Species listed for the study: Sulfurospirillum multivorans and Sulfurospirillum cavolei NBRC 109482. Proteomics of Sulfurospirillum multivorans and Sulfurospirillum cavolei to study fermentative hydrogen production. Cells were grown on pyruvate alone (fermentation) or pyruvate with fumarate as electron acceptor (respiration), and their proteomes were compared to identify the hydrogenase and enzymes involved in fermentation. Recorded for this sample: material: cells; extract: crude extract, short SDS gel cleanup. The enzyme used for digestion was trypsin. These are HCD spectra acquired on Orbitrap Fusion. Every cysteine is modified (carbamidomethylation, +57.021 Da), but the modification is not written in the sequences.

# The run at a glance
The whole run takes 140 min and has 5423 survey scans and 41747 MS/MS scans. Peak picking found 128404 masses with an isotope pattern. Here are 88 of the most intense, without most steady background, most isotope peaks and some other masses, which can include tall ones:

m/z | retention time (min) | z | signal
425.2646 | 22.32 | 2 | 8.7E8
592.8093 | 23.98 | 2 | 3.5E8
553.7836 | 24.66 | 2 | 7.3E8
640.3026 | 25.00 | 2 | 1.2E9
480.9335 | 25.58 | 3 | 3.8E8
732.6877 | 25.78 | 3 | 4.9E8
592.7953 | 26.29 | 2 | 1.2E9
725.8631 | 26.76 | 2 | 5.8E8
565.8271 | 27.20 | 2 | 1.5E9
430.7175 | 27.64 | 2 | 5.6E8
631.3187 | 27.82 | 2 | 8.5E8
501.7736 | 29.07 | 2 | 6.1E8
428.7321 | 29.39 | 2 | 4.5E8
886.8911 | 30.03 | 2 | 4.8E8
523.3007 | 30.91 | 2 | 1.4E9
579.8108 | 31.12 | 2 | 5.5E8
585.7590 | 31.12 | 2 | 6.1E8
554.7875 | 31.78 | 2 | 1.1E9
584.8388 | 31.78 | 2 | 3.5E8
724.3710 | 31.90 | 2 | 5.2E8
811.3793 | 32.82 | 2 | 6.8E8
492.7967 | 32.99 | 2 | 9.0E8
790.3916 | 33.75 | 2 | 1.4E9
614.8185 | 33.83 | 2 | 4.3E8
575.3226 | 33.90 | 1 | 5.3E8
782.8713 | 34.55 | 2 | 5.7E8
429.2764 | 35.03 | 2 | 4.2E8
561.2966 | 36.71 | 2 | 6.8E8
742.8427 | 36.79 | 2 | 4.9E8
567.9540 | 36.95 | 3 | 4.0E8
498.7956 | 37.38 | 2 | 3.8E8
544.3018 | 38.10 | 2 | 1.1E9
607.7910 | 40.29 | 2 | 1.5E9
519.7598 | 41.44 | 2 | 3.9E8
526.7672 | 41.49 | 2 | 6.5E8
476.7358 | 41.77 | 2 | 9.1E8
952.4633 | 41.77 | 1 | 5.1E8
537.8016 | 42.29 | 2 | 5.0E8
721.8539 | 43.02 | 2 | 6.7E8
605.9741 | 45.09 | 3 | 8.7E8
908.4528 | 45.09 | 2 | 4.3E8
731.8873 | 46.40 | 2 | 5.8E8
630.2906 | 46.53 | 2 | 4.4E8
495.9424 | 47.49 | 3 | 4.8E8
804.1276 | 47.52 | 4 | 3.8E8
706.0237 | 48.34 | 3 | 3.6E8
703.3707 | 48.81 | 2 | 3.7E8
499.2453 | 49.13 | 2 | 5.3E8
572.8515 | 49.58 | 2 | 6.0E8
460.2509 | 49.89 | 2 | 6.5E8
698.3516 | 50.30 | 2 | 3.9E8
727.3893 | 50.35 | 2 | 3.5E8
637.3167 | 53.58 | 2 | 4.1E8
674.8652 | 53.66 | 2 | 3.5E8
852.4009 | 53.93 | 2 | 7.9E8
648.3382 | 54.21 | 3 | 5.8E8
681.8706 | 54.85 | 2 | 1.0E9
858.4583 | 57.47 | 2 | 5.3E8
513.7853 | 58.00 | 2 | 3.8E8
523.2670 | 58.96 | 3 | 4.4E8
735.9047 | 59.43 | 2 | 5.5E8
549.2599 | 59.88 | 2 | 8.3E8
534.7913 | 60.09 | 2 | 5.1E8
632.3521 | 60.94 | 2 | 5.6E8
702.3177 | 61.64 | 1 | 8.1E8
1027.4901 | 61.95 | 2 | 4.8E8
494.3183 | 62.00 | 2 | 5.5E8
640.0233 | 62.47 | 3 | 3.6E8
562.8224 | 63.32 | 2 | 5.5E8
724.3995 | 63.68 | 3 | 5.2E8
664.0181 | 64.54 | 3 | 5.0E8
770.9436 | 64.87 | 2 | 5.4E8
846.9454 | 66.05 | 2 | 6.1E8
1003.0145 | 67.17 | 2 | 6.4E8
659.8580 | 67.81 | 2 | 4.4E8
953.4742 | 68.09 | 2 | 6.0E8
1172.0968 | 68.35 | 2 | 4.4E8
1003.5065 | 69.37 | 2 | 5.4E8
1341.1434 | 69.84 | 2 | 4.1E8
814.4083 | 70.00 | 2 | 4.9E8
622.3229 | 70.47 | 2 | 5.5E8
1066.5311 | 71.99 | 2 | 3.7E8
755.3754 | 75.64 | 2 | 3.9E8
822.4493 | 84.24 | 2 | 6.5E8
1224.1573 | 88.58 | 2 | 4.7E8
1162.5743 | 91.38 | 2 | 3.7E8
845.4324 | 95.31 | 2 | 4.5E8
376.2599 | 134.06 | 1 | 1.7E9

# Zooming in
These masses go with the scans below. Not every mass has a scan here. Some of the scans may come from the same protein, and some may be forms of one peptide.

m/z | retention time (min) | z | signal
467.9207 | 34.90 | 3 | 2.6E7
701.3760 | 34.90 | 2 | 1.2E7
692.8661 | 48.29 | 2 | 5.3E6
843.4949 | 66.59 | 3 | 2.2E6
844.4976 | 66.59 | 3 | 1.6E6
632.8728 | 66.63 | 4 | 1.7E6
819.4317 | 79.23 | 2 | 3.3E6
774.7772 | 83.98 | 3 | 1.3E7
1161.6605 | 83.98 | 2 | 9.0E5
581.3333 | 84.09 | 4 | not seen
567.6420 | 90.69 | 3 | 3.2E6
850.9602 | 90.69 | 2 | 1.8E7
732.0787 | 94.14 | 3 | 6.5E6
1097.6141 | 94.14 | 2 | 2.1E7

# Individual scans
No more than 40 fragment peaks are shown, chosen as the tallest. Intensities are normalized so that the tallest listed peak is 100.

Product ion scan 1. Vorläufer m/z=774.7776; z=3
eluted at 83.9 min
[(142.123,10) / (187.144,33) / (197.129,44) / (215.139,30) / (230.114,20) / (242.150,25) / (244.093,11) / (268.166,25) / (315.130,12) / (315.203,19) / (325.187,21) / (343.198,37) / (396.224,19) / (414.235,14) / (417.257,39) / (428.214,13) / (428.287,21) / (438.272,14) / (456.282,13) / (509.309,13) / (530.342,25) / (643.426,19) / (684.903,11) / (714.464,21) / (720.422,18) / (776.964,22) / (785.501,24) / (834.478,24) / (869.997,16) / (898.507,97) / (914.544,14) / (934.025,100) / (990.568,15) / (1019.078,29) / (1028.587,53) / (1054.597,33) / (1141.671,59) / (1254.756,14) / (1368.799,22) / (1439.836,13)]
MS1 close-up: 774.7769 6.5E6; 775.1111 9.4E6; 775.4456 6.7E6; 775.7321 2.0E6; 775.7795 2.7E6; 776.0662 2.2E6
Assigned peaks: 187.144 a2, 197.129 b2-18, 215.139 b2, 230.114 internal-TAG, 242.150 internal-AGL, 244.093 internal-NE, 268.166 b3-18, 315.130 internal-NEA, 315.203 a4, 325.187 b4-18, 343.198 b4, 417.257 y4, 428.214 internal-INEA, 428.287 a5, 438.272 b5-18, 456.282 b5, 509.309 b6-18, 530.342 y5, 643.426 y6, 684.903 y13^2, 714.464 y7, 720.422 y14^2, 776.964 y15^2, 785.501 y8, 834.478 y16^2, 869.997 y17^2, 898.507 y18^2, 914.544 y9, 934.025 y19^2, 990.568 y20^2, 1019.078 y21^2, 1028.587 y10, 1054.597 y22^2, 1141.671 y11, 1254.756 y12, 1368.799 y13, 1439.836 y14
Likeliest peptide: LTAGLAGADLANIINEAALLGGRK
P(correct): 99%
Other possibilities: none
From: ATP-dependent zinc metalloprotease FtsH (ftsH, A0AA86DYV8)

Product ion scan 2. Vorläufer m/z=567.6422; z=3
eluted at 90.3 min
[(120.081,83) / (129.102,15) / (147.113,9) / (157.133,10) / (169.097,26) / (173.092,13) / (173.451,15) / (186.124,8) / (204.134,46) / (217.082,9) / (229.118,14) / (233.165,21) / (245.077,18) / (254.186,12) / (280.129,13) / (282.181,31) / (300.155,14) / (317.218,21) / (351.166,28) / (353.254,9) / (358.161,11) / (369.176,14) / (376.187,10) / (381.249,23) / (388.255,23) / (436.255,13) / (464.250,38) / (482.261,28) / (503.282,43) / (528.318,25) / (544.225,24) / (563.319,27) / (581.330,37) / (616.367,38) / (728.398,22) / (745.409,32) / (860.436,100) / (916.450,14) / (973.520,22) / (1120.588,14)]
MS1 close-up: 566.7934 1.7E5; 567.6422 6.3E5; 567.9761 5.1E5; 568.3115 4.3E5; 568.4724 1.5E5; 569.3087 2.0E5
Assigned peaks: 120.081 immonium F, 129.102 y1-18, 147.113 y1, 169.097 internal-AP, 173.092 a2, 186.124 y2-18, 204.134 y2, 217.082 internal-DE-28, 229.118 internal-ID, 245.077 internal-DE, 280.129 b3-18, 282.181 internal-PAI, 300.155 internal-IDA, 317.218 y3, 351.166 b4-18, 358.161 internal-IDE, 369.176 b4, 376.187 internal-FID, 381.249 internal-PAIV, 388.255 y4, 464.250 b5-18, 482.261 b5, 503.282 y5, 528.318 internal-PAIVF, 563.319 b6-18, 581.330 b6, 616.367 y6, 728.398 b7, 745.409 y7, 860.436 y8, 973.520 y9, 1120.588 y10
Likeliest peptide: EAPAIVFIDEIDAIGK
P(correct): 99%
Other possibilities: none
From: ATP-dependent zinc metalloprotease FtsH (ftsH, A0AA86DYV8)

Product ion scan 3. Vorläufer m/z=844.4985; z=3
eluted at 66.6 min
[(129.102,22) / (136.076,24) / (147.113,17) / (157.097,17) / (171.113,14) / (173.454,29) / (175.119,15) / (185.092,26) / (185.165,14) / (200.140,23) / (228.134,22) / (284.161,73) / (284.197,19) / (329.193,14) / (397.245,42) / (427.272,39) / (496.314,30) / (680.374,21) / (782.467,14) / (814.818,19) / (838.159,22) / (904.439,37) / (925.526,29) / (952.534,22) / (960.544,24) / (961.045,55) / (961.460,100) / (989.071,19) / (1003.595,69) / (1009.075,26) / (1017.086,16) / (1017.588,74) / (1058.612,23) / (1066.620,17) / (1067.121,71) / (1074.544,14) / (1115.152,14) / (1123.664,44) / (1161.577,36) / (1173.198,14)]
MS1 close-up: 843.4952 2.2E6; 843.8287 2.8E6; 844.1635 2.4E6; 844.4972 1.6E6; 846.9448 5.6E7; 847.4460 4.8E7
Assigned peaks: 157.097 a2, 175.119 y1, 185.092 b2, 284.161 b3, 284.197 internal-VLA, 329.193 y3, 397.245 b4, 427.272 y8^2, 496.314 b5, 960.544 y18^2, 961.045 y18^2 M+1, 1017.086 y19^2, 1017.588 y19^2 M+1, 1066.620 y20^2, 1067.121 y20^2 M+1
Likeliest peptide: SPVIVLAATNRPEVLDAALLRPGR picked at isotope +3
P(correct): 90%
Other possibilities: none
From: ATP-dependent zinc metalloprotease FtsH (ftsH, A0AA86DYV8)

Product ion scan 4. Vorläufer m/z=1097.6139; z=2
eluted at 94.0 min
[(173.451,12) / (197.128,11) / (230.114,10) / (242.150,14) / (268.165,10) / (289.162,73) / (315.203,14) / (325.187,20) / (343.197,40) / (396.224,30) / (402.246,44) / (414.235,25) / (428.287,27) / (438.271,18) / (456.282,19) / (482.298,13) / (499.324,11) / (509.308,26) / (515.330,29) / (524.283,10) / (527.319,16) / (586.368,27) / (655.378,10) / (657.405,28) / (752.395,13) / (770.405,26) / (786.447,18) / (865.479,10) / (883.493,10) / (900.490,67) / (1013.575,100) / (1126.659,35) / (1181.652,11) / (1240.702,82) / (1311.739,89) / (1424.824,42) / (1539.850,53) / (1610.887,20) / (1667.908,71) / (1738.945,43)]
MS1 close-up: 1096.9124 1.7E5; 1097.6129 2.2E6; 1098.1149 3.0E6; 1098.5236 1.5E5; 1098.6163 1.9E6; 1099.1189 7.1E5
Against scan 1, this peptide measures about 128.10 Da lighter. Shared peaks include that scan's b4 and b5. Shifted by that mass: scan 1's y4 to 289.162 (y3 here), y5 to 402.246 (y4 here), y6 to 515.330 (y5 here), y7 to 586.368 (y6 here), y8 to 657.405 (y7 here).
Assigned peaks: 197.128 b2-18, 230.114 internal-TAG, 242.150 internal-AGL, 268.165 b3-18, 289.162 y3, 315.203 a4, 325.187 b4-18, 343.197 b4, 402.246 y4, 428.287 a5, 438.271 b5-18, 456.282 b5, 499.324 a6, 509.308 b6-18, 515.330 y5, 527.319 b6, 586.368 y6, 655.378 b8, 657.405 y7, 752.395 b9-18, 770.405 b9, 786.447 y8, 865.479 b10-18, 883.493 b10, 900.490 y9, 1013.575 y10, 1126.659 y11, 1181.652 b13, 1240.702 y12, 1311.739 y13, 1424.824 y14, 1539.850 y15, 1610.887 y16, 1667.908 y17, 1738.945 y18
Likeliest peptide: LTAGLAGADLANIINEAALLGGR
P(correct): 99%
Other possibilities: none
From: ATP-dependent zinc metalloprotease FtsH (ftsH, A0AA86DYV8)

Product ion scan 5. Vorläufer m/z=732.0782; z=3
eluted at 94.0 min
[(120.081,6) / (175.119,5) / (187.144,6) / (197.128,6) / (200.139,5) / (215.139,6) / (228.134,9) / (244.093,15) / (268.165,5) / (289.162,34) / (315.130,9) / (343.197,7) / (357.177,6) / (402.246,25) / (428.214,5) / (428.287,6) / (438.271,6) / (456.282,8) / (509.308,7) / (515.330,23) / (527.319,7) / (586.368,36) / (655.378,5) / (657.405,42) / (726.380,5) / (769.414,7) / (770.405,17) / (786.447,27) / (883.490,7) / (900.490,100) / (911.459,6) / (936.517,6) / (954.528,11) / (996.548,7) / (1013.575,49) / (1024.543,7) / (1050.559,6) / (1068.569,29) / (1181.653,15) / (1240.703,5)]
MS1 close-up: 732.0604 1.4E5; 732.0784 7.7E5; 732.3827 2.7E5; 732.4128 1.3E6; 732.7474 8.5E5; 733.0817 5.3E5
Same neutral mass as scan 4, in a different charge state and at about the same time. Recurring here: that scan's y4, y5, y6, y7, y8, y9, y10 and y12.
Assigned peaks: 175.119 y1, 187.144 a2, 197.128 b2-18, 200.139 internal-NI-28, 215.139 b2, 228.134 internal-NI, 244.093 internal-NE, 268.165 b3-18, 289.162 y3, 315.130 internal-NEA, 343.197 b4, 357.177 internal-INE, 402.246 y4, 428.214 internal-INEA, 428.287 a5, 438.271 b5-18, 456.282 b5, 509.308 b6-18, 515.330 y5, 527.319 b6, 586.368 y6, 655.378 b8, 657.405 y7, 769.414 y8-17, 770.405 b9, 786.447 y8, 883.490 b10, 900.490 y9, 936.517 b11-18, 954.528 b11, 996.548 y10-17, 1013.575 y10, 1050.559 b12-18, 1068.569 b12, 1181.653 b13, 1240.703 y12
Likeliest peptide: LTAGLAGADLANIINEAALLGGR
P(correct): 99%
Other possibilities: none
From: ATP-dependent zinc metalloprotease FtsH (ftsH, A0AA86DYV8)

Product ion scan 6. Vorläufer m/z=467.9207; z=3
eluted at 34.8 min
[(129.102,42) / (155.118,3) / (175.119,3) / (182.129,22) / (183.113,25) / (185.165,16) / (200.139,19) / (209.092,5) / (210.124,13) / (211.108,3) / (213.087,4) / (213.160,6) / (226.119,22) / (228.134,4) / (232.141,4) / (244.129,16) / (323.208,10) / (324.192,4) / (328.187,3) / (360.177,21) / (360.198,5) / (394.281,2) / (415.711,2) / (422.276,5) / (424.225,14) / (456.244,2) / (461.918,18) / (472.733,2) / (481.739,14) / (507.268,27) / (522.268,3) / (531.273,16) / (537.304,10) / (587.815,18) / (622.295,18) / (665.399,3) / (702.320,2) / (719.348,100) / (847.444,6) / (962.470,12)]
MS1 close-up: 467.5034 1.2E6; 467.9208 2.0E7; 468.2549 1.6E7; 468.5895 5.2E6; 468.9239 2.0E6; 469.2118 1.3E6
Assigned peaks: 175.119 y1, 185.165 internal-VL-28, 200.139 a2, 210.124 b2-18, 211.108 b2-17, 213.087 internal-PD, 213.160 internal-VL, 228.134 b2, 232.141 y2, 244.129 internal-DK, 323.208 b3-18, 324.192 b3-17, 328.187 internal-LVD, 360.177 y6^2, 360.198 y3, 415.711 y7-17^2, 422.276 b4-18, 424.225 y7^2, 461.918 prec-18^3, 472.733 y8-18^2, 481.739 y8^2, 507.268 y4, 522.268 y9-18^2, 531.273 y9^2, 537.304 b5-18, 587.815 y10^2, 622.295 y5, 665.399 b6-18, 702.320 y6-17, 719.348 y6, 847.444 y7, 962.470 y8
Likeliest peptide: QVLVDKPDFQGR
P(correct): 99%
Other possibilities: none
From: ATP-dependent zinc metalloprotease FtsH (ftsH, A0AA86DYV8)

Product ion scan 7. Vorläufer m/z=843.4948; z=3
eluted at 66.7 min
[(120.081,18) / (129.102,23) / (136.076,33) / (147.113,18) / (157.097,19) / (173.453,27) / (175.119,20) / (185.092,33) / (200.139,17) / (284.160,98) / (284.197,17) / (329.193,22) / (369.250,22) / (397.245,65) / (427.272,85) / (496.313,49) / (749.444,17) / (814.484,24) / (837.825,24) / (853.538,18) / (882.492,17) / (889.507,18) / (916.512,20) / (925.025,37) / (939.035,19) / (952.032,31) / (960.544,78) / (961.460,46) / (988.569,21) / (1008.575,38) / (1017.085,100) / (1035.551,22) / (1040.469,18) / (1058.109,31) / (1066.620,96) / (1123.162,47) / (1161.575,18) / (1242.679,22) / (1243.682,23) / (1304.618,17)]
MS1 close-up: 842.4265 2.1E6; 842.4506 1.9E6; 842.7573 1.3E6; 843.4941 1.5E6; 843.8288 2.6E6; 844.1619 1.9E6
Assigned peaks: 157.097 a2, 175.119 y1, 185.092 b2, 284.160 b3, 284.197 internal-VLA, 329.193 y3, 369.250 a4, 397.245 b4, 427.272 y8^2, 496.313 b5, 814.484 y23^3, 837.825 prec-17^3, 853.538 y8, 889.507 y16^2, 916.512 y17-17^2, 925.025 y17^2, 952.032 y18-17^2, 960.544 y18^2, 1008.575 y19-17^2, 1017.085 y19^2, 1058.109 y20-17^2, 1066.620 y20^2, 1123.162 y21^2
Likeliest peptide: SPVIVLAATNRPEVLDAALLRPGR
P(correct): 90%
Other possibilities: none
From: ATP-dependent zinc metalloprotease FtsH (ftsH, A0AA86DYV8)

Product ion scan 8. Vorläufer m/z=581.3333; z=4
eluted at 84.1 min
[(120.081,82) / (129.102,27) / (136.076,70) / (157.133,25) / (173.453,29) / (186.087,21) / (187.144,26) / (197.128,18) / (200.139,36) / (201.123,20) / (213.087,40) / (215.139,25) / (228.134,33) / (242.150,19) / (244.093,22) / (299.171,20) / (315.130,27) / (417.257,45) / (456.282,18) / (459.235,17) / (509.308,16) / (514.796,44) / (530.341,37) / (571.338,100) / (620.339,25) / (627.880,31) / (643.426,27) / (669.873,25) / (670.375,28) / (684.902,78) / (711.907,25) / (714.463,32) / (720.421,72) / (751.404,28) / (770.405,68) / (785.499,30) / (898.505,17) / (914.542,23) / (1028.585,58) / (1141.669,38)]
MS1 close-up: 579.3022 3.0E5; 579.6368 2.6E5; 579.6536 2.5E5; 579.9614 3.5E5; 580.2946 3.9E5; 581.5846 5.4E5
Same neutral mass as scan 1, in a different charge state and at about the same time. The peaks in common include that scan's y7, y8, y9, y10, y11, y13^2, y14^2 and y18^2.
Assigned peaks: 129.102 y1-18, 186.087 internal-AN, 187.144 a2, 197.128 b2-18, 200.139 internal-NI-28, 215.139 b2, 228.134 internal-NI, 242.150 internal-AGL, 244.093 internal-NE, 299.171 internal-LAN, 315.130 internal-NEA, 417.257 y4, 456.282 b5, 509.308 b6-18, 514.796 y10^2, 530.341 y5, 571.338 y11^2, 627.880 y12^2, 643.426 y6, 684.902 y13^2, 711.907 y14-17^2, 714.463 y7, 720.421 y14^2, 770.405 b9, 785.499 y8, 898.505 y18^2, 914.542 y9, 1028.585 y10, 1141.669 y11
Likeliest peptide: LTAGLAGADLANIINEAALLGGRK
P(correct): 99%
Other possibilities: none
From: ATP-dependent zinc metalloprotease FtsH (ftsH, A0AA86DYV8)

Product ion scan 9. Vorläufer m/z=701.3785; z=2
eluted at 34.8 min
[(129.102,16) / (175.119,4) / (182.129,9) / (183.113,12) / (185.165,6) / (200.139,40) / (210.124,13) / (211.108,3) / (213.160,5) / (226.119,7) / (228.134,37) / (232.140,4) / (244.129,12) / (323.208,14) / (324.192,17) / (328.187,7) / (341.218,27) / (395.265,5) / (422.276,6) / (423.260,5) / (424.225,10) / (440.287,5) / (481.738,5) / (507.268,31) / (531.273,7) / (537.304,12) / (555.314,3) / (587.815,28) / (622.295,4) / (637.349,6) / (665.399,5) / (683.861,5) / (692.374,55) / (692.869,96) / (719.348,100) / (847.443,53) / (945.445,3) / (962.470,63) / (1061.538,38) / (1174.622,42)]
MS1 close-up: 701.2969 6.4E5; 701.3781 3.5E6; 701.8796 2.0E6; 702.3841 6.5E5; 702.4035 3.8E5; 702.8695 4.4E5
Same neutral mass as scan 6, at another charge and at about the same time. Recurring here: scan 6's y5, y6, y7, y7^2, y8, y8^2, y9^2 and y10^2.
Assigned peaks: 175.119 y1, 185.165 internal-VL-28, 200.139 a2, 210.124 b2-18, 211.108 b2-17, 213.160 internal-VL, 228.134 b2, 232.140 y2, 244.129 internal-DK, 323.208 b3-18, 324.192 b3-17, 328.187 internal-LVD, 341.218 b3, 422.276 b4-18, 423.260 b4-17, 424.225 y7^2, 440.287 b4, 481.738 y8^2, 507.268 y4, 531.273 y9^2, 537.304 b5-18, 555.314 b5, 587.815 y10^2, 622.295 y5, 637.349 y11^2, 665.399 b6-18, 692.374 prec-18^2, 692.869 prec-17^2, 719.348 y6, 847.443 y7, 945.445 y8-17, 962.470 y8, 1061.538 y9, 1174.622 y10
Likeliest peptide: QVLVDKPDFQGR
P(correct): 99%
Other possibilities: none
From: ATP-dependent zinc metalloprotease FtsH (ftsH, A0AA86DYV8)

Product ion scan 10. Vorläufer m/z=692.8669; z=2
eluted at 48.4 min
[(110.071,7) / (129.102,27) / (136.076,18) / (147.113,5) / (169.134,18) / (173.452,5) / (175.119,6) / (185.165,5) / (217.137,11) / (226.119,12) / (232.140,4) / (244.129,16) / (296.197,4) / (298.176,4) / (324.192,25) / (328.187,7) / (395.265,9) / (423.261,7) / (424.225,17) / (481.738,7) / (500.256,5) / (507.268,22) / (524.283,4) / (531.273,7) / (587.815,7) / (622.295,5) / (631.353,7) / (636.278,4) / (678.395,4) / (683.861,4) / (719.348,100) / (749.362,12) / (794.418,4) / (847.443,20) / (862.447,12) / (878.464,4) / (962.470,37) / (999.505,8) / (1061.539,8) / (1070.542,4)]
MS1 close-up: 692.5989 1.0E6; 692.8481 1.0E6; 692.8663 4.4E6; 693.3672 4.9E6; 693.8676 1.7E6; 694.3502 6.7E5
Relative to scan 6, the neutral mass is about 17.02 Da lighter. Recurring here: scan 6's y5, y6, y7, y7^2, y8, y8^2, y9^2 and y10^2.
Assigned peaks: 175.119 y1, 232.140 y2, 244.129 internal-DK, 296.197 a3, 324.192 b3, 328.187 internal-LVD, 395.265 a4, 423.261 b4, 424.225 y7^2, 481.738 y8^2, 507.268 y4, 531.273 y9^2, 587.815 y10^2, 622.295 y5, 683.861 prec-18^2, 719.348 y6, 847.443 y7, 878.464 b8, 962.470 y8, 1061.539 y9
Likeliest peptide: [Gln->pyro-Glu]-QVLVDKPDFQGR
P(correct): 99%
Other possibilities: none
From: ATP-dependent zinc metalloprotease FtsH (ftsH, A0AA86DYV8)

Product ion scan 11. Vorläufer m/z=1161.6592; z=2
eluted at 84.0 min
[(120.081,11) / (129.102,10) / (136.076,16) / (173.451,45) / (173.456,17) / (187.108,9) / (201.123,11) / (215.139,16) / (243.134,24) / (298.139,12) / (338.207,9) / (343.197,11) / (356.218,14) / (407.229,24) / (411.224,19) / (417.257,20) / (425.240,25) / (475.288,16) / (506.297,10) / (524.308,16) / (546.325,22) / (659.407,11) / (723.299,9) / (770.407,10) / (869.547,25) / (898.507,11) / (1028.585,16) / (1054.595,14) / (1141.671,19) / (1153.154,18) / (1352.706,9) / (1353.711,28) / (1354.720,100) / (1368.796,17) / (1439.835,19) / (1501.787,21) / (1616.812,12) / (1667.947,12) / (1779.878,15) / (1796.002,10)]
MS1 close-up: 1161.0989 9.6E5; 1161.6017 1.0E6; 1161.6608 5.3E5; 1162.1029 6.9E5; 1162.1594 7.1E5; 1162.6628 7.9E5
The same neutral mass as scan 8, in a different charge state and at about the same time. Shared peaks include scan 8's b2, b9, y4, y10, y11 and y18^2.
Assigned peaks: 129.102 y1-18, 215.139 b2, 343.197 b4, 417.257 y4, 770.407 b9, 898.507 y18^2, 1028.585 y10, 1054.595 y22^2, 1141.671 y11, 1153.154 prec-17^2, 1368.796 y13, 1439.835 y14, 1667.947 y16, 1796.002 y18
Likeliest peptide: LTAGLAGADLANIINEAALLGGRK
P(correct): 90%
Other possibilities: none
From: ATP-dependent zinc metalloprotease FtsH (ftsH, A0AA86DYV8)
Likely co-fragmented peptide: ELLSVYDFPGDDTPIIAGSALK, charge 2, m/z 1161.10; its peaks: 243.134 b2, 356.218 b3, 475.288 y5, 546.325 y6, 659.407 y7, 869.547 y9, 1354.720 y14, 1501.787 y15, 1616.812 y16, 1779.878 y17

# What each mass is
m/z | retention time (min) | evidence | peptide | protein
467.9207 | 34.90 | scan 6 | QVLVDKPDFQGR | ftsH
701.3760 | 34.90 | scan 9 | QVLVDKPDFQGR | ftsH
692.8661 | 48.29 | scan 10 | [Gln->pyro-Glu]-QVLVDKPDFQGR | ftsH
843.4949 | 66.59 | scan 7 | SPVIVLAATNRPEVLDAALLRPGR | ftsH
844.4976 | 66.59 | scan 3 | SPVIVLAATNRPEVLDAALLRPGR picked at isotope +3 | ftsH
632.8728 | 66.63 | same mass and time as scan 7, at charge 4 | SPVIVLAATNRPEVLDAALLRPGR | ftsH
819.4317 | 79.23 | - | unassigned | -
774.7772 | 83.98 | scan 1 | LTAGLAGADLANIINEAALLGGRK | ftsH
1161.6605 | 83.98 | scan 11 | LTAGLAGADLANIINEAALLGGRK | ftsH
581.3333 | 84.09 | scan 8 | LTAGLAGADLANIINEAALLGGRK | ftsH
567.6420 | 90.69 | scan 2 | EAPAIVFIDEIDAIGK | ftsH
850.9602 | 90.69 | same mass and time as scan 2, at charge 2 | EAPAIVFIDEIDAIGK | ftsH
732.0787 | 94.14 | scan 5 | LTAGLAGADLANIINEAALLGGR | ftsH
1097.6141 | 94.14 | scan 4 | LTAGLAGADLANIINEAALLGGR | ftsH

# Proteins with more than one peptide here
- Scans 1, 2, 3, 4, 5, 6, 7, 8, 9, 10 and 11: 5 peptides of ATP-dependent zinc metalloprotease FtsH (ftsH, A0AA86DYV8). These scans cover residues 274-289, 322-345, 349-360 and 385-408 of its 655 residues.